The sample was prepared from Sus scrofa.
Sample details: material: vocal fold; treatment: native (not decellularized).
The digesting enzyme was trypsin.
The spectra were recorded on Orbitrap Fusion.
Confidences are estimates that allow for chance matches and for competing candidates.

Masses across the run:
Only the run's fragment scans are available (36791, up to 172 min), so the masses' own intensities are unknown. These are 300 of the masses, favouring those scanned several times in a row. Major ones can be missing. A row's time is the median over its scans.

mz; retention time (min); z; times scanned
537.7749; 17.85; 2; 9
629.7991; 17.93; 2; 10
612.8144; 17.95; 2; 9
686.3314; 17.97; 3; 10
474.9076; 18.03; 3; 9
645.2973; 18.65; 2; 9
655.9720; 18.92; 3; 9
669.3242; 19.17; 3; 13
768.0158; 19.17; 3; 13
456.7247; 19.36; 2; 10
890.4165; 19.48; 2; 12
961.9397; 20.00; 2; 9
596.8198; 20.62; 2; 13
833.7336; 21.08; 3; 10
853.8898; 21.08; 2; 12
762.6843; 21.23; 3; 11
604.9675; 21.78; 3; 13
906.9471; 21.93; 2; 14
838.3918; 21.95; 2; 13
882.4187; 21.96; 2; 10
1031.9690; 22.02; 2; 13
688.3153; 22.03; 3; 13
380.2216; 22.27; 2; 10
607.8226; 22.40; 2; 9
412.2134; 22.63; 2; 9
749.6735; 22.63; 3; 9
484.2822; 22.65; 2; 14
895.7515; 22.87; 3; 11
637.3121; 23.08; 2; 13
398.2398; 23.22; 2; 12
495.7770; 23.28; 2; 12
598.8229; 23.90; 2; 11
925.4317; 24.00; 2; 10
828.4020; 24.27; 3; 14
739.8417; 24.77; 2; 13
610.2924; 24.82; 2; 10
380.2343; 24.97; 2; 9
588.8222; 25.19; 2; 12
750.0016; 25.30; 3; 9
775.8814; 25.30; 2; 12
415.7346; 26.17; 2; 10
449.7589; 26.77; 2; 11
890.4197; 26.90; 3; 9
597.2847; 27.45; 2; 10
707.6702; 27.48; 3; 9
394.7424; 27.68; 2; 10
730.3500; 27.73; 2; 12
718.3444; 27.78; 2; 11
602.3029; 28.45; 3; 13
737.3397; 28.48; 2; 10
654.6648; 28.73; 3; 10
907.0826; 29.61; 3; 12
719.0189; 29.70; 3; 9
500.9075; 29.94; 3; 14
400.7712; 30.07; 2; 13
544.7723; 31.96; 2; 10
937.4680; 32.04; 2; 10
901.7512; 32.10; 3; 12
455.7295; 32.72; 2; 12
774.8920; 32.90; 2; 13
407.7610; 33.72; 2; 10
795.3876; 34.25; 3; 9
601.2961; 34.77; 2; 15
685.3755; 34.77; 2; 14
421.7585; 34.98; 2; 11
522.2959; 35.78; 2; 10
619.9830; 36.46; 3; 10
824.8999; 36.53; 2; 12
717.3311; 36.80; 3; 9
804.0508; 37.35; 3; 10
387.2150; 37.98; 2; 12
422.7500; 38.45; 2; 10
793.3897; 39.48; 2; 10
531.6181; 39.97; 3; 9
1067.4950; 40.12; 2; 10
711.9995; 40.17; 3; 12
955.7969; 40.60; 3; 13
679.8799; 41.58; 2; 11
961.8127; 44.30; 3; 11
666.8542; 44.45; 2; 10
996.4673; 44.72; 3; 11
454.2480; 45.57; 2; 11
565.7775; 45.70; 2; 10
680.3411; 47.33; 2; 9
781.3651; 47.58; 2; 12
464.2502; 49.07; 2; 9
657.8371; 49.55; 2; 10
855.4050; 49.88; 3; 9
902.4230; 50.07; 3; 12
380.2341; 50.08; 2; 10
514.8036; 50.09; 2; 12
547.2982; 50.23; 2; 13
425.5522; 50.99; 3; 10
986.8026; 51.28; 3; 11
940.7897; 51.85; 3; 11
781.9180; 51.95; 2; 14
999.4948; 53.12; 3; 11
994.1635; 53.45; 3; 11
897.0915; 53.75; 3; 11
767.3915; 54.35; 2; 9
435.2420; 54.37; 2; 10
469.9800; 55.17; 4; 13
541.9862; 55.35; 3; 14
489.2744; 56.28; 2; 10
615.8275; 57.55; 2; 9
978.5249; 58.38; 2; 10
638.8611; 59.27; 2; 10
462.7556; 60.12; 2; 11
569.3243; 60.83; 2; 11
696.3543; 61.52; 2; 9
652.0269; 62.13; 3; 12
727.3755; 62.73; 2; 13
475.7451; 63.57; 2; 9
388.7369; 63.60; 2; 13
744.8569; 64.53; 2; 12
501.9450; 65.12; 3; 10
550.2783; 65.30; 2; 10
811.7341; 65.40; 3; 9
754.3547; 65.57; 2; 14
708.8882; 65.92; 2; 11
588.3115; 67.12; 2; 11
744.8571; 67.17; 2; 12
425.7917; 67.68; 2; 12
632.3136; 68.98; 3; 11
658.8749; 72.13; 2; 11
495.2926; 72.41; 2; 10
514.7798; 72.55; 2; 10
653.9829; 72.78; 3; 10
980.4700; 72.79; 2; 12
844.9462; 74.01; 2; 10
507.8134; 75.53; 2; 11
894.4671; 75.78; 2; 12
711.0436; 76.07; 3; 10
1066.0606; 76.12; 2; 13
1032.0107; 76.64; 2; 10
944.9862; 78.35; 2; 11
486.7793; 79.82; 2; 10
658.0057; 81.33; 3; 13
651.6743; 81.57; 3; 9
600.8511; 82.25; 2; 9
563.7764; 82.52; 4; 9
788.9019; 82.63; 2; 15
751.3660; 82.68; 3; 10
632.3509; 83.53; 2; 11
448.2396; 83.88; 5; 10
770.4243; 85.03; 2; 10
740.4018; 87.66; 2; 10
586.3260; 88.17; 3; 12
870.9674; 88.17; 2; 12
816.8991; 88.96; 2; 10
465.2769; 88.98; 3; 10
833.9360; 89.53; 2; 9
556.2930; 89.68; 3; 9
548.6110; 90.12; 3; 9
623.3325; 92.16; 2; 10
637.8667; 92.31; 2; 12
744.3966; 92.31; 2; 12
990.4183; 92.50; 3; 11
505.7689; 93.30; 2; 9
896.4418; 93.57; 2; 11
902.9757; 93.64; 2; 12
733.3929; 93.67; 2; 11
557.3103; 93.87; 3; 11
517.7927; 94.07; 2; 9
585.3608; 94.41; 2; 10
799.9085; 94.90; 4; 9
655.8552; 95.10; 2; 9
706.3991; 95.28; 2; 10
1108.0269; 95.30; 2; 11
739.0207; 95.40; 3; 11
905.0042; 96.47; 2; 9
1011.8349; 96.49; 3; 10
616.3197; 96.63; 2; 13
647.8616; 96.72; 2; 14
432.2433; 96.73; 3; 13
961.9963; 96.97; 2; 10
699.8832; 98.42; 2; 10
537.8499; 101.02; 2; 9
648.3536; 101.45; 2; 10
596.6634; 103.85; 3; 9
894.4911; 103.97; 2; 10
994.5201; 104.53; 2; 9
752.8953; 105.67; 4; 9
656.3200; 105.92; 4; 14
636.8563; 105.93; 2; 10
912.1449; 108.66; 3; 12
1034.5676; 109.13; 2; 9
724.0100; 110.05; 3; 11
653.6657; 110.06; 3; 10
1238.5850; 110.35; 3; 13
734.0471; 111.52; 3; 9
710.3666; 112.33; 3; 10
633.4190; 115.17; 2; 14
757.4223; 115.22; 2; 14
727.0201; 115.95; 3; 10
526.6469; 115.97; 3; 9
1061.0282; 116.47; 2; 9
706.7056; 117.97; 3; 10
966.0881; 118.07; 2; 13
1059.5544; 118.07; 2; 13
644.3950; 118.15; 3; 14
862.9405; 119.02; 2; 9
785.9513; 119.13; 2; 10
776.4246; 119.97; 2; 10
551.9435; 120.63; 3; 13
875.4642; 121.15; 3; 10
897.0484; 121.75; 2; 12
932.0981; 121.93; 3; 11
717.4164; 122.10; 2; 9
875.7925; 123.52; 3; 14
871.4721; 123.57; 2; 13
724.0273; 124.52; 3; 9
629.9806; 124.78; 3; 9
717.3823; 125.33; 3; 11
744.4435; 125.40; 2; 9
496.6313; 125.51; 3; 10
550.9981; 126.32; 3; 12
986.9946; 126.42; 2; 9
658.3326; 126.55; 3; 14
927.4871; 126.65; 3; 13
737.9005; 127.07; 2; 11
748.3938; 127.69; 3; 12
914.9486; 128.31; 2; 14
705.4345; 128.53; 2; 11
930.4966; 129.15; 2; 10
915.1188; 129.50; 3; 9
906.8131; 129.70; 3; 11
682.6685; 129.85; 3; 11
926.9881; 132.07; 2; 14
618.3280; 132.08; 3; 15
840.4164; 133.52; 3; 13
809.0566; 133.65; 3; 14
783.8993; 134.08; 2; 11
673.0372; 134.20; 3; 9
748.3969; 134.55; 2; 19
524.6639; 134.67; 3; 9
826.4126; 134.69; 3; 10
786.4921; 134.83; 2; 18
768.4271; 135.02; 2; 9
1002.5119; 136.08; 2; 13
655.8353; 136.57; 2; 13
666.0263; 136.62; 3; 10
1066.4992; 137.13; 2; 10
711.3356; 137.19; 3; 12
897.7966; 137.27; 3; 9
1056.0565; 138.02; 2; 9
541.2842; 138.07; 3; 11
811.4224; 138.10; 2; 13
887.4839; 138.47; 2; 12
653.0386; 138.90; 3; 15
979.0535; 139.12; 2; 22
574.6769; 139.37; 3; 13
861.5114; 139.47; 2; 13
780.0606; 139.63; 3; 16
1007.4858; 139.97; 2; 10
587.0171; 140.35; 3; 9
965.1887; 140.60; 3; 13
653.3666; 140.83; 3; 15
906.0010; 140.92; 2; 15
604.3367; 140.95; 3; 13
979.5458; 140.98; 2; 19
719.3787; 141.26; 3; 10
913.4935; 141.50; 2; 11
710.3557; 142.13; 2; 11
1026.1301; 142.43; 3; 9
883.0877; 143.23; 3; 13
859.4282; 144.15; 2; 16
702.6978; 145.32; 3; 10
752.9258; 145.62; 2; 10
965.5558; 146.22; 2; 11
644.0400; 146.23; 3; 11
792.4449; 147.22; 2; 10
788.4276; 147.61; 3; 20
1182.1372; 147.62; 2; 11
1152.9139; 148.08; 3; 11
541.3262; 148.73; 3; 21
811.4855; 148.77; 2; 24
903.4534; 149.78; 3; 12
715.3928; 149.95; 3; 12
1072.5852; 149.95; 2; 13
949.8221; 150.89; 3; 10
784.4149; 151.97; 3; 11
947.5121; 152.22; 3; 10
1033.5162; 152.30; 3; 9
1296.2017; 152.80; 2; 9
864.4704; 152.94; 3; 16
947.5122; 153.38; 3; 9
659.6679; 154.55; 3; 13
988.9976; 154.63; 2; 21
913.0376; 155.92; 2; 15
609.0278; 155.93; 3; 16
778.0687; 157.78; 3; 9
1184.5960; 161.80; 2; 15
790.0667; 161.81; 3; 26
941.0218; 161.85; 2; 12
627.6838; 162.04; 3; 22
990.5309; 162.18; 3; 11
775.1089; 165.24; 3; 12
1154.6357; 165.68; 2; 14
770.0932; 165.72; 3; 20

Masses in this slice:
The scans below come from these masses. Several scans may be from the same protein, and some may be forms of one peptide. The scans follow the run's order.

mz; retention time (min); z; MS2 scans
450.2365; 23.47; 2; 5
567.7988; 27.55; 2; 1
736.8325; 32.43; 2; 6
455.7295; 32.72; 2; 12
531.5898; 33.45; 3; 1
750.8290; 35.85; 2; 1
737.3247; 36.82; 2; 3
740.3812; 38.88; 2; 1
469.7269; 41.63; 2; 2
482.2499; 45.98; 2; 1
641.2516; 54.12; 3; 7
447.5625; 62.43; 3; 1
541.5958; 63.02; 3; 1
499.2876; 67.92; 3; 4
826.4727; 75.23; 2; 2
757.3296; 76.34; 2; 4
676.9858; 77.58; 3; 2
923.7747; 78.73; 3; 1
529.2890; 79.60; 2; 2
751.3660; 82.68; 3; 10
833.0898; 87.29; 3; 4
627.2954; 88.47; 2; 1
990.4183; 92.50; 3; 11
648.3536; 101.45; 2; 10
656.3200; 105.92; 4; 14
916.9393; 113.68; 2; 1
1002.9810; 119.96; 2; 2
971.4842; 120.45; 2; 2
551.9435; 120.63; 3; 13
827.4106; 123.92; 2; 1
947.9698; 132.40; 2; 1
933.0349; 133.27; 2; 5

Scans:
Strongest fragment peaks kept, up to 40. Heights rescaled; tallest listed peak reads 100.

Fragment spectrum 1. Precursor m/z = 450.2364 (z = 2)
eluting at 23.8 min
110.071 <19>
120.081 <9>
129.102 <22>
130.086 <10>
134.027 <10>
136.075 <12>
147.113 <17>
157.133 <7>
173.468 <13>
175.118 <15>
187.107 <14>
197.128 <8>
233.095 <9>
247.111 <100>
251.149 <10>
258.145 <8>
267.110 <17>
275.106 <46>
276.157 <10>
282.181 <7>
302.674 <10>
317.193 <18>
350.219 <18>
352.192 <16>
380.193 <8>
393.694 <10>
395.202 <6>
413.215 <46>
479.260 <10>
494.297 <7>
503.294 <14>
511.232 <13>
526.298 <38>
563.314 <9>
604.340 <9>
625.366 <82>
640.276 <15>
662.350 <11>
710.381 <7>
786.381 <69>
Identified fragments:
147.113,y(1) +K
276.157,y(2) +E
413.215,y(3) +H
526.298,y(4) +L
625.366,y(5) +V
786.381,y(6) +C(+58.01)
393.694,y(6)^2
275.106,b(2) +LC(+58.01)
129.102,y(1)-18
130.086,y(1)-17
258.145,y(2)-18
395.202,y(3)-18
247.111,a(2)
251.149,internal LH
267.110,internal HE
350.219,internal VLH
380.193,internal LHE
479.260,internal VLHE
511.232,internal C(+58.01)VLH
110.071,immonium H
Sequences that fit:
#1 LC(+58.01)VLHEK (prob. 99%)

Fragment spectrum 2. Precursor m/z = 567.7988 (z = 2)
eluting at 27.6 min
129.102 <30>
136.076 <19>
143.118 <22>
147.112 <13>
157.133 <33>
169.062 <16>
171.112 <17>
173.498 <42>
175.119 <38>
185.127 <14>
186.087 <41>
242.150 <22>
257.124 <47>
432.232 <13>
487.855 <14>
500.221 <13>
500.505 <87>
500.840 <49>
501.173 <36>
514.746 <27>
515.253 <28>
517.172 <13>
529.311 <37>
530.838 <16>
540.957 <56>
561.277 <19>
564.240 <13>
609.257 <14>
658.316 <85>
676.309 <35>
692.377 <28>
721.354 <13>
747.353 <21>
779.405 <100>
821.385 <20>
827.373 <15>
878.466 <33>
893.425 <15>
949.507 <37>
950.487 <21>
Identified fragments:
175.119,y(1) +R
529.311,y(5)
692.377,y(6) +Y
779.405,y(7) +S
878.466,y(8) +V
949.507,y(9) +A
186.087,b(2) +GQ
257.124,b(3) +A
169.062,b(2)-17
136.076,immonium Y
Sequences that fit:
#1 GQAVSYPASVR (prob. 99%)

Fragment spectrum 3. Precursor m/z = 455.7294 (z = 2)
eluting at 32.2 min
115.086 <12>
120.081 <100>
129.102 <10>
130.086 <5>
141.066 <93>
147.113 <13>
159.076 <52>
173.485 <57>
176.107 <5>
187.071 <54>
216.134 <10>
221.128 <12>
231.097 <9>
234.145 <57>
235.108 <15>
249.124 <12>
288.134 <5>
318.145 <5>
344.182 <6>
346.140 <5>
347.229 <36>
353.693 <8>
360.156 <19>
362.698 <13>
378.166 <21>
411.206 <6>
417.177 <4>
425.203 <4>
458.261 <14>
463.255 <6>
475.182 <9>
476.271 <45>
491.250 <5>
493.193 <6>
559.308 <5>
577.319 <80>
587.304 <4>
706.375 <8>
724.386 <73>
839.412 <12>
Identified fragments:
147.113,y(1) +K
234.145,y(2) +S
347.229,y(3) +I
476.271,y(4) +E
577.319,y(5) +T
724.386,y(6) +F
362.698,y(6)^2
839.412,y(7) +D
187.071,b(2) +AD
129.102,y(1)-18
130.086,y(1)-17
216.134,y(2)-18
458.261,y(4)-18
559.308,y(5)-18
706.375,y(6)-18
353.693,y(6)-18^2
411.206,y(7)-18^2
417.177,b(4)-18
159.076,a(2)
221.128,internal FT-28
231.097,internal TE
249.124,internal FT
344.182,internal TEI
360.156,internal FTE-18
378.166,internal FTE
491.250,internal FTEI
493.193,internal DFTE
120.081,immonium F
Sequences that fit:
#1 ADFTEISK (prob. 99%)

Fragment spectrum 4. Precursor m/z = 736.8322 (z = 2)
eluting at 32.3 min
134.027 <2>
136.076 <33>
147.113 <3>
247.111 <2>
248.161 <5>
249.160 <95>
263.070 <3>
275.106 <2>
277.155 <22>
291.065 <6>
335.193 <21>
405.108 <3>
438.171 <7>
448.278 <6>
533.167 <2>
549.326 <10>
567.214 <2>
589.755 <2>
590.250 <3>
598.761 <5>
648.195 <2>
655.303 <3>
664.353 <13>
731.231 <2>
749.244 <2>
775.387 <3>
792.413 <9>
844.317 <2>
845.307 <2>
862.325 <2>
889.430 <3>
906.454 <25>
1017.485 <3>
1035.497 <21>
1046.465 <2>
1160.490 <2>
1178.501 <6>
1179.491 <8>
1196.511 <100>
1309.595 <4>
Identified fragments:
147.113,y(1) +K
248.161,y(2) +T
335.193,y(3) +S
448.278,y(4) +I
549.326,y(5) +T
664.353,y(6) +D
792.413,y(7) +Q
906.454,y(8) +N
1035.497,y(9) +E
1196.511,y(10) +C(+58.01)
598.761,y(10)^2
1309.595,y(11) +I
655.303,y(11)^2
277.155,b(2) +YI
438.171,b(3) +C(+58.01)
567.214,b(4) +E
775.387,y(7)-17
889.430,y(8)-17
1017.485,y(9)-18
1178.501,y(10)-18
1179.491,y(10)-17
589.755,y(10)-18^2
590.250,y(10)-17^2
249.160,a(2)
247.111,internal IC(+58.01)-28
263.070,internal C(+58.01)E-28
275.106,internal IC(+58.01)
291.065,internal C(+58.01)E
405.108,internal C(+58.01)EN
533.167,internal C(+58.01)ENQ
136.076,immonium Y
Sequences that fit:
#1 YIC(+58.01)ENQDTISTK (prob. 99%)

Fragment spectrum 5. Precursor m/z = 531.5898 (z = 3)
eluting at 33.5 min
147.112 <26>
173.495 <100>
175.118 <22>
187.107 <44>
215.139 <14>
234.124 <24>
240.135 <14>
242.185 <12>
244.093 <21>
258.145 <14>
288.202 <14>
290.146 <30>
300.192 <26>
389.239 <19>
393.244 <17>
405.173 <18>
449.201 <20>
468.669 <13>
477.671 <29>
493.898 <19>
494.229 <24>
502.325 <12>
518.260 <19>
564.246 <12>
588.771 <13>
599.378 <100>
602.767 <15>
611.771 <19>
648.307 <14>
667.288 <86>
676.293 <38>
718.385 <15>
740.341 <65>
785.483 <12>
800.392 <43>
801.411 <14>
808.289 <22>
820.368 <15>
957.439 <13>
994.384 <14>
Identified fragments:
147.112,y(1) +K
389.239,y(3) +LE
502.325,y(4) +L
599.378,y(5) +P
300.192,y(5)^2
785.483,y(6) +K(+58.01)
393.244,y(6)^2
611.771,y(9)^2 +C(+58.01)C(+58.01)D
676.293,y(10)^2 +E
740.341,y(11)^2 +K
493.898,y(11)^3
242.185,b(2) +LK
808.289,b(6)
994.384,b(7) +K(+58.01)
602.767,b(9)^2 +PL
258.145,y(2)-18
667.288,y(10)-18^2
494.229,y(11)^3 isotope
Sequences that fit:
#1 LKEC(+58.01)C(+58.01)DK(+58.01)PLLEK (prob. 75%)

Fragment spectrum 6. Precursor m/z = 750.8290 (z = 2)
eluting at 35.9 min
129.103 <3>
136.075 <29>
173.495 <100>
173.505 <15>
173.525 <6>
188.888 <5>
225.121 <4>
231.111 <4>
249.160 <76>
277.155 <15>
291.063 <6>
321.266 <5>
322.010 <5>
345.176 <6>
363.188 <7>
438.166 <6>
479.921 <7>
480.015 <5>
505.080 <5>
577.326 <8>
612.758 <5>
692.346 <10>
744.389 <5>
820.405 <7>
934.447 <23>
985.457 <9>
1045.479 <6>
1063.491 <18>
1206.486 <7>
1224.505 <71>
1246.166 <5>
Compared with scan 4, this peptide measures about 27.99 Da heavier. Recurring here: scan 4's b(2) and b(3). Moved by the same mass: scan 4's y(3) to 363.188, y(6) to 692.346, y(7) to 820.405, y(8) to 934.447, y(9) to 1063.491.
Identified fragments:
363.188,y(3) +S(+27.99)TK
692.346,y(6) +DTI
820.405,y(7) +Q
934.447,y(8) +N
1063.491,y(9) +E
1224.505,y(10) +C(+58.01)
612.758,y(10)^2
277.155,b(2) +YI
438.166,b(3) +C(+58.01)
129.103,y(1)-18
345.176,y(3)-18
1045.479,y(9)-18
1206.486,y(10)-18
249.160,a(2)
291.063,internal C(+58.01)E
136.075,immonium Y
Sequences that fit:
#1 YIC(+58.01)ENQDTIS(+27.99)TK (prob. 70%)
#2 YIC(+58.01)ENQDTIST(+27.99)K (prob. 20%)
The site of the modification is ambiguous.

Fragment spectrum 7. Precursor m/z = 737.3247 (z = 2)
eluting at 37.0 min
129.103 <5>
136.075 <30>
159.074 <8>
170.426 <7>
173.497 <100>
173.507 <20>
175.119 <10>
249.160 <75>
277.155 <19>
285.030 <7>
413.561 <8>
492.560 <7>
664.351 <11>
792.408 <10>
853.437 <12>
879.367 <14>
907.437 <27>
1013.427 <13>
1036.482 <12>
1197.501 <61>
Relative to scan 4, this peptide measures about 0.99 Da heavier. Recurring here: that scan's b(2), y(6) and y(7). Moved by the same mass: scan 4's y(8) to 907.437, y(9) to 1036.482, y(10) to 1197.501.
Identified fragments:
664.351,y(6)
792.408,y(7) +Q
907.437,y(8) +N(+0.98)
1036.482,y(9) +E
1197.501,y(10) +C(+58.01)
277.155,b(2) +YI
129.103,y(1)-18
249.160,a(2)
136.075,immonium Y
Sequences that fit:
#1 YIC(+58.01)EN(+0.98)QDTISTK (prob. 90%)

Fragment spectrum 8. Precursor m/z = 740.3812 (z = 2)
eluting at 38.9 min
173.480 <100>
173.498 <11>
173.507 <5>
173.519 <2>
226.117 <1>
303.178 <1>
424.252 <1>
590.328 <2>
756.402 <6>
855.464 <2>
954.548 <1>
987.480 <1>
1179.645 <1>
Identified fragments:
303.178,y(2) +QR
756.402,y(7)
855.464,y(8) +V
954.548,y(9) +V
1179.645,y(11) +PQ
590.328,y(11)^2
Sequences that fit:
#1 DGQPQVVPVAADQR (prob. 90%)

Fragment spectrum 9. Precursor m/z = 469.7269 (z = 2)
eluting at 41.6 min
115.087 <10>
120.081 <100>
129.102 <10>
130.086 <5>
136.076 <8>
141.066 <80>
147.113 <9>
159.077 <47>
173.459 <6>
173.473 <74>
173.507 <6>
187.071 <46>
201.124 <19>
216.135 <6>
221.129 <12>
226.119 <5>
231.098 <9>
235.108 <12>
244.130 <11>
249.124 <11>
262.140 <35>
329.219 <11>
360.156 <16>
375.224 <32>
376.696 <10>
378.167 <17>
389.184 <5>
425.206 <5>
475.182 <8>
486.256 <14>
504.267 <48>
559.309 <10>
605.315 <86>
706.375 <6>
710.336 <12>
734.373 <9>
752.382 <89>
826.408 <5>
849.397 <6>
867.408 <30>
Relative to scan 3, this peptide measures about 28.00 Da heavier. Recurring here: scan 3's b(2) and y(1). Moved by the same mass: scan 3's y(2) to 262.140, y(3) to 375.224, y(4) to 504.267, y(5) to 605.315, y(6) to 752.382.
Identified fragments:
147.113,y(1) +K
262.140,y(2) +S(+27.99)
375.224,y(3) +I
504.267,y(4) +E
605.315,y(5) +T
752.382,y(6) +F
376.696,y(6)^2
867.408,y(7) +D
187.071,b(2) +AD
129.102,y(1)-18
130.086,y(1)-17
244.130,y(2)-18
486.256,y(4)-18
734.373,y(6)-18
849.397,y(7)-18
425.206,y(7)-18^2
159.077,a(2)
221.129,internal FT-28
231.098,internal TE
249.124,internal FT
360.156,internal FTE-18
378.167,internal FTE
120.081,immonium F
Sequences that fit:
#1 ADFTEIS(+27.99)K (prob. 90%)

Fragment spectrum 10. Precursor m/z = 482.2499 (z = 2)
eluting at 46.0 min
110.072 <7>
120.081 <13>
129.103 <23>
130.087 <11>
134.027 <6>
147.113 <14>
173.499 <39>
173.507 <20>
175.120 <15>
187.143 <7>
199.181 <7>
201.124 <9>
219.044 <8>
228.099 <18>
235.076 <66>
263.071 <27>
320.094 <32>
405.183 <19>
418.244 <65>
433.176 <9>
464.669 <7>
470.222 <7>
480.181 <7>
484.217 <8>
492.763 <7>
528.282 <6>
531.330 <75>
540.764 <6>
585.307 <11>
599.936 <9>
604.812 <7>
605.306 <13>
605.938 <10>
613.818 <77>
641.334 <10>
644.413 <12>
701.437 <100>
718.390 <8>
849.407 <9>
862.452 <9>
Identified fragments:
175.120,y(1) +R
418.244,y(4) +GSV
531.330,y(5) +I
644.413,y(6) +L
701.437,y(7) +G
862.452,y(8) +C(+58.01)
263.071,b(2) +TC(+58.01)
320.094,b(3) +G
433.176,b(4) +L
235.076,a(2)
405.183,a(4)
219.044,internal C(+58.01)G
Sequences that fit:
#1 TC(+58.01)GLIGSVR (prob. 99%)

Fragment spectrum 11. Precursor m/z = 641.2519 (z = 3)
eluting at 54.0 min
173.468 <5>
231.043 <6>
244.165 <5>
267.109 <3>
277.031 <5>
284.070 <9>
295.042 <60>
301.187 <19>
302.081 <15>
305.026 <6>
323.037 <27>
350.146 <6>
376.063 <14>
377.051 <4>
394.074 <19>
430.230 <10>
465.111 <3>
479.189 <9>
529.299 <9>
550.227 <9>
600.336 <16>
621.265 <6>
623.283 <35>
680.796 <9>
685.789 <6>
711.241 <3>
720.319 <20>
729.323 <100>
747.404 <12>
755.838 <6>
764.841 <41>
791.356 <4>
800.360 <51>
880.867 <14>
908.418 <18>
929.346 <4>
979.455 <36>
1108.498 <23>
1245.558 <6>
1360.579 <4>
Identified fragments:
244.165,y(2) +PK
301.187,y(3) +G
430.230,y(4) +E
529.299,y(5) +V
600.336,y(6) +A
747.404,y(7) +F
908.418,y(8) +C(+58.01)
979.455,y(9) +A
1108.498,y(10) +E
1245.558,y(11) +H
623.283,y(11)^2
1360.579,y(12) +D
680.796,y(12)^2
729.323,y(13)^2 +P
764.841,y(14)^2 +A
800.360,y(15)^2 +A
880.867,y(16)^2 +C(+58.01)
323.037,b(2) +C(+58.01)C(+58.01)
394.074,b(3) +A
465.111,b(4) +A
720.319,y(13)-18^2
755.838,y(14)-18^2
791.356,y(15)-18^2
305.026,b(2)-18
376.063,b(3)-18
295.042,a(2)
267.109,internal HE
350.146,internal PDH
479.189,internal PDHE
550.227,internal PDHEA
711.241,internal PDHEAC(+58.01)
Sequences that fit:
#1 C(+58.01)C(+58.01)AAPDHEAC(+58.01)FAVEGPK (prob. 99%)

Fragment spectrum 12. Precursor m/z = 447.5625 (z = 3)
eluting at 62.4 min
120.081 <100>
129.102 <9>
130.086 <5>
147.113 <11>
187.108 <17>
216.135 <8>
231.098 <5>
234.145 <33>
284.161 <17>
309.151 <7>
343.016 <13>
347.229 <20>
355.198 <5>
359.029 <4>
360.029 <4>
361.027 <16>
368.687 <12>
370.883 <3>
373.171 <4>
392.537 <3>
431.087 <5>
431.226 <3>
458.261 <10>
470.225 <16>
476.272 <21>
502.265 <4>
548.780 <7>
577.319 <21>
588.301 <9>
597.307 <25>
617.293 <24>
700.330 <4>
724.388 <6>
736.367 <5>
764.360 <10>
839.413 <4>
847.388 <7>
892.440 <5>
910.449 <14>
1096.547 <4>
Compared with scan 3, this peptide measures about 430.22 Da heavier. Shared peaks include that scan's y(1), y(2), y(3), y(4), y(5), y(6) and y(7). Moved by the same mass: scan 3's b(2) to 617.293 (b(5) here).
Identified fragments:
147.113,y(1) +K
234.145,y(2) +S
347.229,y(3) +I
476.272,y(4) +E
577.319,y(5) +T
724.388,y(6) +F
839.413,y(7) +D
910.449,y(8) +A
1096.547,y(9) +K(+58.01)
548.780,y(9)^2
597.307,y(10)^2 +P
431.226,b(3) +FPK(+58.01)
502.265,b(4) +A
617.293,b(5) +D
309.151,b(5)^2
764.360,b(6) +F
129.102,y(1)-18
130.086,y(1)-17
216.135,y(2)-18
458.261,y(4)-18
892.440,y(8)-18
588.301,y(10)-18^2
736.367,a(6)
231.098,internal TE
284.161,internal PK(+58.01)
355.198,internal PK(+58.01)A
373.171,internal K(+58.01)AD
470.225,internal PK(+58.01)AD
120.081,immonium F
Sequences that fit:
#1 FPK(+58.01)ADFTEISK (prob. 75%)

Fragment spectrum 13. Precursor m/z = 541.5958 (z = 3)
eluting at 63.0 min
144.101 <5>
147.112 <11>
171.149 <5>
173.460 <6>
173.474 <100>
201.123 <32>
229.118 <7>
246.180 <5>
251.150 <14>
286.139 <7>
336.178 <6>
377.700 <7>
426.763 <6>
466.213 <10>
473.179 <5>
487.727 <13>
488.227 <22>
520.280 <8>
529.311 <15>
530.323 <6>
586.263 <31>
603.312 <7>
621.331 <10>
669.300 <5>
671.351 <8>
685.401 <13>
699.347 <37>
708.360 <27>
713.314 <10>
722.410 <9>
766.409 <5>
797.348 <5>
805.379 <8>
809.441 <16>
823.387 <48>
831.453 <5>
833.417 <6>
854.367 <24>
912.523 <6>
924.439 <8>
Identified fragments:
147.112,y(1) +K
246.180,y(2) +V
520.280,y(4) +C(+58.01)L
621.331,y(5) +T
708.360,y(6) +S
823.387,y(7) +D
924.439,y(8) +T
251.150,b(2) +LH
586.263,b(5) +YGD
699.347,b(6) +L
603.312,y(5)-18
805.379,y(7)-18
671.351,a(6)
286.139,internal GDL
473.179,internal HYGD
Sequences that fit:
#1 LHYGDLTDSTC(+58.01)LVK (prob. 99%)

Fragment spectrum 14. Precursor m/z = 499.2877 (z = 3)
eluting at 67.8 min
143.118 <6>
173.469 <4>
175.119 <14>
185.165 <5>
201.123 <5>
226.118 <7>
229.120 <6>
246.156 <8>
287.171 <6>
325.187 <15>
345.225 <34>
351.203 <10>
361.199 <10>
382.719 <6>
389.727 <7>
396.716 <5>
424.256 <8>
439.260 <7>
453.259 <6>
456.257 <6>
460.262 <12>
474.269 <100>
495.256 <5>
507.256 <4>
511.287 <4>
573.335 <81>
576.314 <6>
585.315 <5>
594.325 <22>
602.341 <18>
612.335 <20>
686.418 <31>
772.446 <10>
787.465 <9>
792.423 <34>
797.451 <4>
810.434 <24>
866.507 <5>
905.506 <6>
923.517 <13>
Identified fragments:
175.119,y(1) +R
246.156,y(2) +A
345.225,y(3) +V
474.269,y(4) +E
573.335,y(5) +V
287.171,y(5)^2
686.418,y(6) +L
787.465,y(7) +T
325.187,b(3) +VPQ
424.256,b(4) +V
511.287,b(5) +S
612.335,b(6) +T
810.434,b(8) +PT
923.517,b(9) +L
456.257,y(4)-18
866.507,y(8)-18
594.325,b(6)-18
792.423,b(8)-18
905.506,b(9)-18
201.123,internal VE-28
226.118,internal PQ
229.120,internal VE
Sequences that fit:
#1 VPQVSTPTLVEVAR (prob. 95%)

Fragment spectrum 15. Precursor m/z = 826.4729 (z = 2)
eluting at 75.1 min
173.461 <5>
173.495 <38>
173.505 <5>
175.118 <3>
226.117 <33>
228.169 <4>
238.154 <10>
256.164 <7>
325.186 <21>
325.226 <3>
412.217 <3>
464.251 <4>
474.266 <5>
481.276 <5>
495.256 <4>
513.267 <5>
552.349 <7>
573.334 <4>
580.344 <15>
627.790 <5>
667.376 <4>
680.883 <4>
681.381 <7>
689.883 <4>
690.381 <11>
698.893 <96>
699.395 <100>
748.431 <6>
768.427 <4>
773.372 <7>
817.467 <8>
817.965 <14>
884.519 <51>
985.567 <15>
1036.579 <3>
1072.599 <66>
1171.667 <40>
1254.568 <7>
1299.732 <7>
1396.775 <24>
Against scan 14, this peptide measures about 156.09 Da heavier. Recurring here: that scan's y(1), y(4) and y(5). Shifted by that mass: scan 14's b(3) to 481.276 (b(4) here), b(4) to 580.344 (b(5) here), b(5) to 667.376 (b(6) here), b(6) to 768.427 (b(7) here).
Identified fragments:
175.118,y(1) +R
474.266,y(4) +EVA
573.334,y(5) +V
884.519,y(8) +PTL
985.567,y(9) +T
1072.599,y(10) +S
1171.667,y(11) +V
1299.732,y(12) +Q
1396.775,y(13) +P
698.893,y(13)^2
748.431,y(14)^2 +V
256.164,b(2) +K(+27.99)V
481.276,b(4) +PQ
580.344,b(5) +V
667.376,b(6) +S
768.427,b(7) +T
689.883,y(13)-18^2
690.381,y(13)-17^2
238.154,b(2)-18
464.251,b(4)-17
228.169,a(2)
325.226,a(3)
552.349,a(5)
817.467,p-18^2
817.965,p-17^2
226.117,internal PQ
325.186,internal VPQ
412.217,internal PQVS
513.267,internal PQVST
699.395,y(13)^2 isotope
Sequences that fit:
#1 K(+27.99)VPQVSTPTLVEVAR (prob. 50%)
#2 (+27.99)-KVPQVSTPTLVEVAR (prob. 35%)
The site of the modification is ambiguous.

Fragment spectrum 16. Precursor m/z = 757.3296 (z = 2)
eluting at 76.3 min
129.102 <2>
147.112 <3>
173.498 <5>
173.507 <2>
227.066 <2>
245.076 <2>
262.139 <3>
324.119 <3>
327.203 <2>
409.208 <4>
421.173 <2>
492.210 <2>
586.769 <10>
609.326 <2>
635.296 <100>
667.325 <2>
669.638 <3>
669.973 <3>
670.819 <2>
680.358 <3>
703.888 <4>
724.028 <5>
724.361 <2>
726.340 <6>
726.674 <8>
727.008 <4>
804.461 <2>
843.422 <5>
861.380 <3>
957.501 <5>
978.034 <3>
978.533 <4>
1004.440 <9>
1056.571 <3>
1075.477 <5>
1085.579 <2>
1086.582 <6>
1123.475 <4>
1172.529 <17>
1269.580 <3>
Identified fragments:
147.112,y(1) +K
262.139,y(2) +D
409.208,y(3) +F
609.326,y(5) +TV
680.358,y(6) +A
843.422,y(7) +Y
1004.440,y(8) +C(+58.01)
1075.477,y(9) +A
1172.529,y(10) +P
586.769,y(10)^2
1269.580,y(11) +P
635.296,y(11)^2
245.076,b(2) +ED
129.102,y(1)-18
227.066,b(2)-18
324.119,b(3)-18
421.173,b(4)-18
492.210,b(5)-18
Sequences that fit:
#1 EDPPAC(+58.01)YATVFDK (prob. 99%)

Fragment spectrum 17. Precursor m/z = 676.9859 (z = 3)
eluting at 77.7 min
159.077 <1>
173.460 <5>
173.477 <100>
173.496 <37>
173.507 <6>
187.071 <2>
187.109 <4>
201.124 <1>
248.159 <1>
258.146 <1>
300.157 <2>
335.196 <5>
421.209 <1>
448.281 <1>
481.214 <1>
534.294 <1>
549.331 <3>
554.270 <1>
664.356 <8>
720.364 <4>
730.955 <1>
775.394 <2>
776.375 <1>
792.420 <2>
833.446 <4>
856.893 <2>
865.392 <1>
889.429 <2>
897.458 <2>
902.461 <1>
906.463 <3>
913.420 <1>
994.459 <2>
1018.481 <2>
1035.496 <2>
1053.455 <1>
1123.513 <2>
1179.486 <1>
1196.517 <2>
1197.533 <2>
Relative to scan 4, the neutral mass is about 556.29 Da heavier. Recurring here: scan 4's y(3), y(4), y(5), y(6), y(7), y(8), y(9) and y(10). Shifted by that mass: scan 4's b(2) to 833.446 (b(7) here), b(3) to 994.459 (b(8) here), b(4) to 1123.513 (b(9) here).
Identified fragments:
248.159,y(2) +TK
335.196,y(3) +S
448.281,y(4) +I
549.331,y(5) +T
664.356,y(6) +D
792.420,y(7) +Q
906.463,y(8) +N
1035.496,y(9) +E
1196.517,y(10) +C(+58.01)
865.392,y(14)^2
187.071,b(2) +AD
300.157,b(3) +L
720.364,b(6) +AK(+58.01)Y
833.446,b(7) +I
994.459,b(8) +C(+58.01)
1123.513,b(9) +E
775.394,y(7)-17
889.429,y(8)-17
1018.481,y(9)-17
1179.486,y(10)-17
856.893,y(14)-17^2
913.420,y(15)-17^2
159.077,a(2)
421.209,internal AK(+58.01)Y
534.294,internal LAK(+58.01)Y
Sequences that fit:
#1 ADLAK(+58.01)YIC(+58.01)ENQDTISTK (prob. 70%)

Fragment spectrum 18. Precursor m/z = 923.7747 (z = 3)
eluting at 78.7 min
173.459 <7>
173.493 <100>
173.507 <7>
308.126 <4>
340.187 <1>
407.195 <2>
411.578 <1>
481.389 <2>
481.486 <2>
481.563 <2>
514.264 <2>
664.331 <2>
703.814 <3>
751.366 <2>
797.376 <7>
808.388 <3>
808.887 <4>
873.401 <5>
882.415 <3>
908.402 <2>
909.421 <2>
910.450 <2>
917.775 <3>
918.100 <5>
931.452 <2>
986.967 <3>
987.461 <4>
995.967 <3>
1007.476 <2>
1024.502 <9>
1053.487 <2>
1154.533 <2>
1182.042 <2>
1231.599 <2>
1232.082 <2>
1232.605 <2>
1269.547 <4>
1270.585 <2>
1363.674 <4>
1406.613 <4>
Identified fragments:
308.126,y(2) +C(+58.01)K
407.195,y(3) +V
664.331,y(5) +KE
908.402,y(7) +ED
1007.476,y(8) +V
1154.533,y(9) +F
1269.547,y(10) +D
1406.613,y(11) +H
703.814,y(11)^2
873.401,y(14)^2 +PLE
986.967,y(16)^2 +LN
514.264,b(4)
797.376,b(7) +PAD
910.450,b(8) +L
1024.502,b(9) +N
1363.674,b(12) +PLE
808.388,b(14)^2 +HD
931.452,b(16)^2 +FV
995.967,b(17)^2 +E
1053.487,b(18)^2 +D
1182.042,b(20)^2 +KE
1231.599,b(21)^2 +V
987.461,b(17)-17^2
917.775,p-18^3
918.100,p-17^3
340.187,internal ELP
808.887,b(14)^2 isotope
Sequences that fit:
#1 RDELPADLNPLEHDFVEDKEVC(+58.01)K (prob. 99%)

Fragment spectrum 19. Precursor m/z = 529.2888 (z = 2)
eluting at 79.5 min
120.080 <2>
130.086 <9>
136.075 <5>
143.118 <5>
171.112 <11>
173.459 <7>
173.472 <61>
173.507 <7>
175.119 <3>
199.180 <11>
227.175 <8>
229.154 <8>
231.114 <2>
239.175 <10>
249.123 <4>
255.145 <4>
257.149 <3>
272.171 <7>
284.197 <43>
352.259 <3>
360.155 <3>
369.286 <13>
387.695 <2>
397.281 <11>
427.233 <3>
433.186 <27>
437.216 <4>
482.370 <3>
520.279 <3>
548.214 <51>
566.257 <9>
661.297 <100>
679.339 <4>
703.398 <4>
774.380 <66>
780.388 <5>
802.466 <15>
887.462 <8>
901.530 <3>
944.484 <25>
Identified fragments:
175.119,y(1) +R
272.171,y(2) +P
433.186,y(3) +C(+58.01)
548.214,y(4) +D
661.297,y(5) +L
774.380,y(6) +L
387.695,y(6)^2
887.462,y(7) +L
944.484,y(8) +G
171.112,b(2) +LG
284.197,b(3) +L
397.281,b(4) +L
255.145,y(2)-17
143.118,a(2)
369.286,a(4)
520.279,p-18^2
199.180,internal LL-28
227.175,internal LL
Sequences that fit:
#1 LGLLLDC(+58.01)PR (prob. 99%)

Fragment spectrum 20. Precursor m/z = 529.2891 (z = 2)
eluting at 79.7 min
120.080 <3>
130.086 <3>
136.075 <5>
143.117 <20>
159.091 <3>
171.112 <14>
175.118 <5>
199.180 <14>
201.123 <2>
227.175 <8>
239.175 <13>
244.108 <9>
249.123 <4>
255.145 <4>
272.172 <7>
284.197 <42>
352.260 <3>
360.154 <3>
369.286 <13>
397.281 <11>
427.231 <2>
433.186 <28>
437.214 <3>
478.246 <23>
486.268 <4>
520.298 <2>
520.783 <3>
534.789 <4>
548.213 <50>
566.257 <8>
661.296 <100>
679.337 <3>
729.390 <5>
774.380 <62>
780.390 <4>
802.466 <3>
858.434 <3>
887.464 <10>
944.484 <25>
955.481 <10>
Same precursor as scan 19 and at about the same time. Shared peaks include scan 19's y(1), y(2), y(3), y(4), y(5), y(6), y(7) and y(8).
Identified fragments:
175.118,y(1) +R
272.172,y(2) +P
433.186,y(3) +C(+58.01)
548.213,y(4) +D
661.296,y(5) +L
774.380,y(6) +L
887.464,y(7) +L
944.484,y(8) +G
171.112,b(2) +LG
284.197,b(3) +L
397.281,b(4) +L
255.145,y(2)-17
143.117,a(2)
369.286,a(4)
199.180,internal LL-28
227.175,internal LL
Sequences that fit:
#1 LGLLLDC(+58.01)PR (prob. 99%)

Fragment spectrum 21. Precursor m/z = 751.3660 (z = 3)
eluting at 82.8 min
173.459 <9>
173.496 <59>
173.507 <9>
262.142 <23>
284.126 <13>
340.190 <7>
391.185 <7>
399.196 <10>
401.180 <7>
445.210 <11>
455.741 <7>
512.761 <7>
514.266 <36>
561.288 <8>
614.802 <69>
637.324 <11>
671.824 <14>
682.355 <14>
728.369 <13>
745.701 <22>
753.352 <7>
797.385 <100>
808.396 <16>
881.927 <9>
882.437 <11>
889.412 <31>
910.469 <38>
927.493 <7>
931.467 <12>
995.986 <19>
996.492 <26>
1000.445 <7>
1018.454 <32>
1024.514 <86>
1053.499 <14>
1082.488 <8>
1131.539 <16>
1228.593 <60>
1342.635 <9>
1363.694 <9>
Compared with scan 18, the neutral mass is about 517.23 Da lighter. Recurring here: that scan's b(7), b(8), b(9), b(12), b(14)^2, b(16)^2, b(17)^2 and b(18)^2. Moved by the same mass, divided by the ion's charge: scan 18's y(7) to 391.185 (y(3) here), y(11)^2 to 445.210 (y(7)^2 here), y(14)^2 to 614.802 (y(10)^2 here), y(16)^2 to 728.369 (y(12)^2 here).
Identified fragments:
262.142,y(2) +DK
391.185,y(3) +E
637.324,y(5) +FV
889.412,y(7) +HD
445.210,y(7)^2
1018.454,y(8) +E
1131.539,y(9) +L
1228.593,y(10) +P
614.802,y(10)^2
1342.635,y(11) +N
671.824,y(11)^2
728.369,y(12)^2 +L
401.180,b(3) +RDE
514.266,b(4) +L
682.355,b(6) +PA
797.385,b(7) +D
399.196,b(7)^2
910.469,b(8) +L
455.741,b(8)^2
1024.514,b(9) +N
512.761,b(9)^2
561.288,b(10)^2 +P
1363.694,b(12) +LE
808.396,b(14)^2 +HD
881.927,b(15)^2 +F
931.467,b(16)^2 +V
995.986,b(17)^2 +E
1053.499,b(18)^2 +D
1000.445,y(8)-18
745.701,p-17^3
284.126,internal PAD
340.190,internal ELP
996.492,b(17)^2 isotope
Sequences that fit:
#1 RDELPADLNPLEHDFVEDK (prob. 99%)

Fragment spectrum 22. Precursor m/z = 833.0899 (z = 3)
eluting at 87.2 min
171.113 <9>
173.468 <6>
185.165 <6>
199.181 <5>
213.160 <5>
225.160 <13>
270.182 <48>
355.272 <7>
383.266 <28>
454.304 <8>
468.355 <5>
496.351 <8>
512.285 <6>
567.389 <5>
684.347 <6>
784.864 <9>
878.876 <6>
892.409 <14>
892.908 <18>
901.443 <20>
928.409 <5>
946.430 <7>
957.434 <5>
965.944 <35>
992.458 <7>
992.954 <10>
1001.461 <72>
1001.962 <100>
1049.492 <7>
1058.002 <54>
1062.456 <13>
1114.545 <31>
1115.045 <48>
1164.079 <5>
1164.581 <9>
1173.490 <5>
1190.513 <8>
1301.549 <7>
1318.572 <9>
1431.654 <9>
Identified fragments:
512.285,y(4)
901.443,y(7) +PYE
1062.456,y(8) +C(+58.01)
1190.513,y(9) +Q
1318.572,y(10) +Q
1431.654,y(11) +L
784.864,y(12)^2 +H
892.409,y(14)^2 +SQ
965.944,y(15)^2 +F
1001.461,y(16)^2 +A
1114.545,y(18)^2 +LI
1164.079,y(19)^2 +V
171.113,b(2) +GL
270.182,b(3) +V
383.266,b(4) +L
496.351,b(5) +I
567.389,b(6) +A
1173.490,y(9)-17
1301.549,y(10)-17
957.434,y(15)-17^2
992.458,y(16)-18^2
992.954,y(16)-17^2
355.272,a(4)
468.355,a(5)
185.165,internal LV-28
213.160,internal LV
892.908,y(14)^2 isotope
1001.962,y(16)^2 isotope
1115.045,y(18)^2 isotope
1164.581,y(19)^2 isotope
Sequences that fit:
#1 GLVLIAFSQHLQQC(+58.01)PYEEHVK (prob. 99%)

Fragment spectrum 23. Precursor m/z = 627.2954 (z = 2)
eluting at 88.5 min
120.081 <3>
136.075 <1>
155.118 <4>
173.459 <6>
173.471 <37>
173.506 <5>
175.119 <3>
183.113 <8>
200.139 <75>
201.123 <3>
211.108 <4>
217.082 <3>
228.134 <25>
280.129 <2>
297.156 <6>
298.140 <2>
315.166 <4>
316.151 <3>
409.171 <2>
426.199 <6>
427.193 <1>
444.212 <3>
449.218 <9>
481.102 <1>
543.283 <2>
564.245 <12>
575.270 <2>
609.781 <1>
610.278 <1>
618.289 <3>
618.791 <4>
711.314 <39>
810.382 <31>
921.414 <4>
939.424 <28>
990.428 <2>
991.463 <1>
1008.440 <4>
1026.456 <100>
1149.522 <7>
Identified fragments:
175.119,y(1) +R
449.218,y(3) +C(+58.01)I
564.245,y(4) +D
711.314,y(5) +F
810.382,y(6) +V
939.424,y(7) +E
1026.456,y(8) +S
228.134,b(2) +NL
315.166,b(3) +S
444.212,b(4) +E
543.283,b(5) +V
921.414,y(7)-18
1008.440,y(8)-18
211.108,b(2)-17
297.156,b(3)-18
298.140,b(3)-17
426.199,b(4)-18
200.139,a(2)
618.289,p-18^2
183.113,internal LS-18
201.123,internal LS
217.082,internal SE
316.151,internal SEV
120.081,immonium F
618.791,p-18^2 isotope
Sequences that fit:
#1 NLSEVFDC(+58.01)IR (prob. 99%)

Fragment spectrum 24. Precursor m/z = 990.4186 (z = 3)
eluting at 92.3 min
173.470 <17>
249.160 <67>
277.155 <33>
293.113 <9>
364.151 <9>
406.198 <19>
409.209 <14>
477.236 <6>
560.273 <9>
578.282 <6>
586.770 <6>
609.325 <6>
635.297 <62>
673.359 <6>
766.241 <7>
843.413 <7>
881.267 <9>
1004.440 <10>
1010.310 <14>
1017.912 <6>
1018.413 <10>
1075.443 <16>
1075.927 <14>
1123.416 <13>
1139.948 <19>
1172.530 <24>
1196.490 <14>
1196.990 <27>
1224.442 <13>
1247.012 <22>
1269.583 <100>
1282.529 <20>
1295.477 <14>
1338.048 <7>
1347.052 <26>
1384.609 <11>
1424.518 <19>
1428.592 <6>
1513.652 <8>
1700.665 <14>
Identified fragments:
409.209,y(3) +FDK
609.325,y(5) +TV
1004.440,y(8) +C(+58.01)YA
1172.530,y(10) +PA
586.770,y(10)^2
1269.583,y(11) +P
635.297,y(11)^2
1384.609,y(12) +D
1513.652,y(13) +E
1017.912,y(17)^2
1139.948,y(19)^2 +ED
1196.490,y(20)^2 +L
1247.012,y(21)^2 +T
1282.529,y(22)^2 +A
1347.052,y(23)^2 +E
1428.592,y(24)^2 +Y
277.155,b(2) +IY
406.198,b(3) +E
477.236,b(4) +A
578.282,b(5) +T
1700.665,b(14)
1338.048,y(23)-18^2
560.273,b(5)-18
673.359,b(6)-18
249.160,a(2)
293.113,internal YE
364.151,internal YEA
1018.413,y(17)^2 isotope
1196.990,y(20)^2 isotope
Sequences that fit:
#1 IYEATLEDC(+58.01)C(+58.01)AKEDPPAC(+58.01)YATVFDK (prob. 50%)
#2 LYEATLEDC(+58.01)C(+58.01)AKEDPPAC(+58.01)YATVFDK (prob. 50%)
The I/L forms fit the peaks equally well.

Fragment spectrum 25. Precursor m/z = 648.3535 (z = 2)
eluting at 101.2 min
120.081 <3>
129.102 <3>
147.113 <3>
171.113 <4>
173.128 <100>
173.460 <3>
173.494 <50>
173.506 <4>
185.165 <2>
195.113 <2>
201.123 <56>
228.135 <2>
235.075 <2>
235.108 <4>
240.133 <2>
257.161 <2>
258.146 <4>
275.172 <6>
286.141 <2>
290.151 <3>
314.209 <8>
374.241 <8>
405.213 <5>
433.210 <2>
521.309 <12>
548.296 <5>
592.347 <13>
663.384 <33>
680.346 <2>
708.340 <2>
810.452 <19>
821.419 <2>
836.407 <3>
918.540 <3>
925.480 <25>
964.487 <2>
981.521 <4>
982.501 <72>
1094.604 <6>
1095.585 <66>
Identified fragments:
147.113,y(1) +K
275.172,y(2) +Q
374.241,y(3) +V
521.309,y(4) +F
592.347,y(5) +A
663.384,y(6) +A
810.452,y(7) +F
925.480,y(8) +N(+0.98)
982.501,y(9) +G
1095.585,y(10) +L
548.296,y(10)^2
201.123,b(2) +TV
314.209,b(3) +L
129.102,y(1)-18
257.161,y(2)-18
258.146,y(2)-17
173.128,a(2)
171.113,internal LG
228.135,internal VQ
286.141,internal LGN(+0.98)
290.151,internal FAA
433.210,internal LGN(+0.98)F
120.081,immonium F
Sequences that fit:
#1 TVLGN(+0.98)FAAFVQK (prob. 99%)

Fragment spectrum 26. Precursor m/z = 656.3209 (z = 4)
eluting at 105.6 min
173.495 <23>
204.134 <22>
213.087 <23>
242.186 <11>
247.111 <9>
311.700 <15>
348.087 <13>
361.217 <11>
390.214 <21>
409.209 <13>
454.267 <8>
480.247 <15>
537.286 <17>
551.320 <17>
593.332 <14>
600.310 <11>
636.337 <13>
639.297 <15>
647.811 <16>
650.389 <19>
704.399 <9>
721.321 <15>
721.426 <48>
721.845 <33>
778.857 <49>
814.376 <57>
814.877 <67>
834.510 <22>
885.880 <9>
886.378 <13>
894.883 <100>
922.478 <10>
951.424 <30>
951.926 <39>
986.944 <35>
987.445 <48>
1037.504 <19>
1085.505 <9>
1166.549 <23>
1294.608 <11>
Identified fragments:
204.134,y(2) +GK
390.214,y(3) +W
537.286,y(4) +F
922.478,y(7) +EQK
1037.504,y(8) +D
1166.549,y(9) +E
1294.608,y(10) +Q
647.811,y(10)^2
778.857,y(12)^2 +DF
814.376,y(13)^2 +A
894.883,y(14)^2 +C(+58.01)
951.424,y(15)^2 +L
986.944,y(16)^2 +A
242.186,b(2) +LK
454.267,b(4) +PD
551.320,b(5) +P
650.389,b(6) +V
721.426,b(7) +A
361.217,b(7)^2
834.510,b(8) +L
639.297,y(10)-17^2
885.880,y(14)-18^2
704.399,b(7)-17
213.087,internal PD
348.087,internal C(+58.01)AD
409.209,internal PDPV
480.247,internal PDPVA
593.332,internal PDPVAL
814.877,y(13)^2 isotope
886.378,y(14)-18^2 isotope
951.926,y(15)^2 isotope
987.445,y(16)^2 isotope
Sequences that fit:
#1 LKPDPVALC(+58.01)ADFQEDEQKFWGK (prob. 99%)

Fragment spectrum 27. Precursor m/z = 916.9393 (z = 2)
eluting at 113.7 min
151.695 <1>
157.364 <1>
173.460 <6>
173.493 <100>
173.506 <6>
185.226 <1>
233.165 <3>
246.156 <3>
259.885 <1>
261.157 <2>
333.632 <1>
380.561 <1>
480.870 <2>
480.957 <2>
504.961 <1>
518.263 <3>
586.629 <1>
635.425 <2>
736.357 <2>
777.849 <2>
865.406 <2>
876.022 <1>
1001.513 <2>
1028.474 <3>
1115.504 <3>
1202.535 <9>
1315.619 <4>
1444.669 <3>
Identified fragments:
246.156,y(2) +AR
736.357,y(6)
865.406,y(7) +E
1028.474,y(8) +Y
1115.504,y(9) +S
1202.535,y(10) +S
1315.619,y(11) +L
1444.669,y(12) +E
261.157,b(2) +IF
518.263,b(4) +QE
777.849,y(13)-18^2
233.165,a(2)
Sequences that fit:
#1 IFQELSSYEDFLDAR (prob. 99%)

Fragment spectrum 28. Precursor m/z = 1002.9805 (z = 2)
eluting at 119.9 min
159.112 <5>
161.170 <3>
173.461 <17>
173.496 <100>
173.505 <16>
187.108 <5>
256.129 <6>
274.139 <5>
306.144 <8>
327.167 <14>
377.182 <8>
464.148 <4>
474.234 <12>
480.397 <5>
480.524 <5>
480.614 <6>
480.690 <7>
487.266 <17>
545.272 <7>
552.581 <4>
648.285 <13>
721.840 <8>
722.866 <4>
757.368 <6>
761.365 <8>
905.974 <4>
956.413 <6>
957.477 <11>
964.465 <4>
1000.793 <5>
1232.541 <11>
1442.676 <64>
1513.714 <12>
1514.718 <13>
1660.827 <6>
Identified fragments:
487.266,y(4)
648.285,y(5) +C(+58.01)
761.365,y(6) +L
957.477,y(8) +PV
1232.541,y(10) +C(+58.01)N
1442.676,y(12) +PI
721.840,y(12)^2
1513.714,y(13) +A
757.368,y(13)^2
187.108,b(2) +SV
274.139,b(3) +S
256.129,b(3)-18
327.167,b(4)-18
474.234,b(5)-18
545.272,b(6)-18
159.112,a(2)
306.144,internal SAF
377.182,internal SAFA
1514.718,y(13) isotope
Sequences that fit:
#1 SVSAFAPIC(+58.01)NPVLC(+58.01)PWGK (prob. 99%)

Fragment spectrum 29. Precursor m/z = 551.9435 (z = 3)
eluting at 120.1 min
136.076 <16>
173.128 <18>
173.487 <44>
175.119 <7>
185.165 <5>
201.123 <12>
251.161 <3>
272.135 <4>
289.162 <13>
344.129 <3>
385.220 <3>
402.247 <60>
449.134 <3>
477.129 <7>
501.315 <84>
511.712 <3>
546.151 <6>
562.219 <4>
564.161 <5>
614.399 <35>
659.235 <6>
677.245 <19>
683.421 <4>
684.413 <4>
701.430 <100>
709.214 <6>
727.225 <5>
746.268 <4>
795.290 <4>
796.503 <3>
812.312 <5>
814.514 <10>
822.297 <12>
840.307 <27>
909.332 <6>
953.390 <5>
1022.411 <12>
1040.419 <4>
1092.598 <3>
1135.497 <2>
Identified fragments:
175.119,y(1) +R
289.162,y(2) +N
402.247,y(3) +L
501.315,y(4) +V
251.161,y(4)^2
614.399,y(5) +L
701.430,y(6) +S
814.514,y(7) +L
1092.598,y(9) +DY
201.123,b(2) +LS
562.219,b(5) +C(+58.01)AE
677.245,b(6) +D
840.307,b(7) +Y
953.390,b(8) +L
1040.419,b(9) +S
272.135,y(2)-17
385.220,y(3)-17
683.421,y(6)-18
796.503,y(7)-18
344.129,b(3)-18
659.235,b(6)-18
822.297,b(7)-18
1022.411,b(9)-18
1135.497,b(10)-18
173.128,a(2)
812.312,a(7)
449.134,internal SC(+58.01)AE
477.129,internal C(+58.01)AED
136.076,immonium Y
Sequences that fit:
#1 LSC(+58.01)AEDYLSLVLNR (prob. 99%)

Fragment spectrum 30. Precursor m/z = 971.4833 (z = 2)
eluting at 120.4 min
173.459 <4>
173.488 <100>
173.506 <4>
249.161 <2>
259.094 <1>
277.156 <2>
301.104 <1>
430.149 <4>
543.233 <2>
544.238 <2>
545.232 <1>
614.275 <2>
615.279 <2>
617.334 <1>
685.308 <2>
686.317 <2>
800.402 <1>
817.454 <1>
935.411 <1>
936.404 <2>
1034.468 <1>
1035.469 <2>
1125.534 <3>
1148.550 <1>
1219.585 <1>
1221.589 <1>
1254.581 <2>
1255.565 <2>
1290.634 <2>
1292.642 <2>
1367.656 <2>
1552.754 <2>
Identified fragments:
617.334,y(6)
1254.581,y(11)
1367.656,y(12) +L
1552.754,y(14) +GQ
277.156,b(2) +IY
817.454,b(7)
1125.534,b(9) +C(+58.01)F
800.402,y(8)-17
249.161,a(2)
Sequences that fit:
#1 IYLGQLEC(+58.01)FSLGNLDAK (prob. 90%)

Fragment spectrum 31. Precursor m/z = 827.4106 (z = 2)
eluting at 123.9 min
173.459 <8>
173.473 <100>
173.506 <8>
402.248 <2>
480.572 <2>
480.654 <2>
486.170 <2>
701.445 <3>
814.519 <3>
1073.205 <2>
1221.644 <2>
Identified fragments:
402.248,y(3) +LNR
814.519,y(7)
1221.644,y(10) +EDY
Sequences that fit:
#1 LSC(+58.01)AEDYLSLVLNR (prob. 60%)

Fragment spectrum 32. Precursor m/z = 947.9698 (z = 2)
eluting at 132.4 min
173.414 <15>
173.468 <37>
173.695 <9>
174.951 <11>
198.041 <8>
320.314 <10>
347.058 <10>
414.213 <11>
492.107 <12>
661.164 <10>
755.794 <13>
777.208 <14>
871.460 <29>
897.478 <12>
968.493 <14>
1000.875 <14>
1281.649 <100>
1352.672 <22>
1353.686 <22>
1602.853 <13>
Identified fragments:
897.478,y(7)
1281.649,y(11)
1352.672,y(12) +A
414.213,b(3) +LNW
1353.686,y(12) isotope
Sequences that fit:
#1 LNWEAPSEAFDSFLLR (prob. 90%)

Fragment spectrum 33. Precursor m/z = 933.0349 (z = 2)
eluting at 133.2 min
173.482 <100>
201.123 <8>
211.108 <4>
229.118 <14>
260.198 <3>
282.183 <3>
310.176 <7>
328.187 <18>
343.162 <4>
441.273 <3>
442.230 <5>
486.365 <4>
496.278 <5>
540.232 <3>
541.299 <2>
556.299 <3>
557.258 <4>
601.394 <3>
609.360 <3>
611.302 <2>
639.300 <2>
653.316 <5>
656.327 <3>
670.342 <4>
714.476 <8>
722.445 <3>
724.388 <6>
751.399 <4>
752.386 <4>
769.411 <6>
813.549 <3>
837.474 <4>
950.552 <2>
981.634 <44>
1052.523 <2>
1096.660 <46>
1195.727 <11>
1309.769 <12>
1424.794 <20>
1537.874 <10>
Identified fragments:
260.198,y(2) +IK
486.365,y(4) +LI
601.394,y(5) +D
714.476,y(6) +L
813.549,y(7) +V
981.634,y(9) +PA
1096.660,y(10) +D
1195.727,y(11) +V
1309.769,y(12) +N
1424.794,y(13) +D
1537.874,y(14) +L
229.118,b(2) +EV
328.187,b(3) +V
441.273,b(4) +L
556.299,b(5) +D
670.342,b(6) +N
769.411,b(7) +V
1052.523,b(10) +DPA
211.108,b(2)-18
310.176,b(3)-18
653.316,b(6)-17
751.399,b(7)-18
752.386,b(7)-17
201.123,a(2)
343.162,internal LDN
442.230,internal VLDN
496.278,internal PAVLD
609.360,internal PAVLDL
Sequences that fit:
#1 EVVLDNVDPAVLDLIIK (prob. 99%)

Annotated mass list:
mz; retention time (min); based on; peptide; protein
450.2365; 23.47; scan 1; LC(+58.01)VLHEK; ALB
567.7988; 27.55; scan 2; GQAVSYPASVR; TNXB
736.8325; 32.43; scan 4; YIC(+58.01)ENQDTISTK; ALB
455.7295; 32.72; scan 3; ADFTEISK; ALB
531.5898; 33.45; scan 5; LKEC(+58.01)C(+58.01)DK(+58.01)PLLEK (uncertain); ALB, if the peptide is right
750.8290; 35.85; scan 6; YIC(+58.01)ENQDTIS(+27.99)TK (site uncertain); ALB
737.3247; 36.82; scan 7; YIC(+58.01)EN(+0.98)QDTISTK; ALB
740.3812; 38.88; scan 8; DGQPQVVPVAADQR; TNXB
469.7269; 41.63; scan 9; ADFTEIS(+27.99)K; ALB
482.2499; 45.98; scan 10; TC(+58.01)GLIGSVR; GMDS
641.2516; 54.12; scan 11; C(+58.01)C(+58.01)AAPDHEAC(+58.01)FAVEGPK; ALB
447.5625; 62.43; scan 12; FPK(+58.01)ADFTEISK (uncertain); ALB, if the peptide is right
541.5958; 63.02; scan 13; LHYGDLTDSTC(+58.01)LVK; GMDS
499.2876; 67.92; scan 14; VPQVSTPTLVEVAR; ALB
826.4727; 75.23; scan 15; K(+27.99)VPQVSTPTLVEVAR (site uncertain); ALB
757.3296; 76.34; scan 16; EDPPAC(+58.01)YATVFDK; ALB
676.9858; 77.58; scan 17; ADLAK(+58.01)YIC(+58.01)ENQDTISTK (uncertain); ALB, if the peptide is right
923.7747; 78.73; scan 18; RDELPADLNPLEHDFVEDKEVC(+58.01)K; ALB
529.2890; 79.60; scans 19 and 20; LGLLLDC(+58.01)PR; KLHL41
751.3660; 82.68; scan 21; RDELPADLNPLEHDFVEDK; ALB
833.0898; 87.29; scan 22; GLVLIAFSQHLQQC(+58.01)PYEEHVK; ALB
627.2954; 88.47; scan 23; NLSEVFDC(+58.01)IR; KLHL41
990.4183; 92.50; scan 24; IYEATLEDC(+58.01)C(+58.01)AKEDPPAC(+58.01)YATVFDK (I or L uncertain); ALB
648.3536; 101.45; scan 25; TVLGN(+0.98)FAAFVQK; ALB
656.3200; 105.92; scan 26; LKPDPVALC(+58.01)ADFQEDEQKFWGK; ALB
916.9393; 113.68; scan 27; IFQELSSYEDFLDAR; LNPEP
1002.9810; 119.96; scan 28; SVSAFAPIC(+58.01)NPVLC(+58.01)PWGK; ESD
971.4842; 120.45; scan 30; IYLGQLEC(+58.01)FSLGNLDAK; GMDS
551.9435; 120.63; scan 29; LSC(+58.01)AEDYLSLVLNR; ALB
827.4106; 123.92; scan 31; LSC(+58.01)AEDYLSLVLNR (uncertain); ALB, if the peptide is right
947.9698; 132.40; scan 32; LNWEAPSEAFDSFLLR; TNXB
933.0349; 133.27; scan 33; EVVLDNVDPAVLDLIIK; KLHL41

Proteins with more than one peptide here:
- Scans 1, 3, 4, 6, 7, 9, 11, 14, 15, 16, 18, 21, 22, 24, 25, 26 and 29: 14 peptides of Albumin (ALB, P08835). These scans cover residues 45-65, 139-160, 249-256, 286-297, 318-340, 375-399, 437-451, 469-489 and 569-597 of its 607 residues. Scans 5, 12, 17 and 31 may belong here too.
- Scans 2, 8 and 32: 3 peptides of Tenascin XB (TNXB, K7GRK7). These scans cover residues 906-916, 3423-3436 and 3706-3721 of its 4277 residues.
- Scans 10, 13 and 30: 3 peptides of GDP-mannose 4,6 dehydratase (GMDS, A0A4X1SRH9). These scans cover residues 82-95, 141-149 and 230-246 of its 520 residues.
- Scans 19, 20, 23 and 33: 3 peptides of BBSome complex member BBS5 (KLHL41, A0A8D0JKT1). These scans cover residues 415-431, 483-491 and 556-565 of its 948 residues.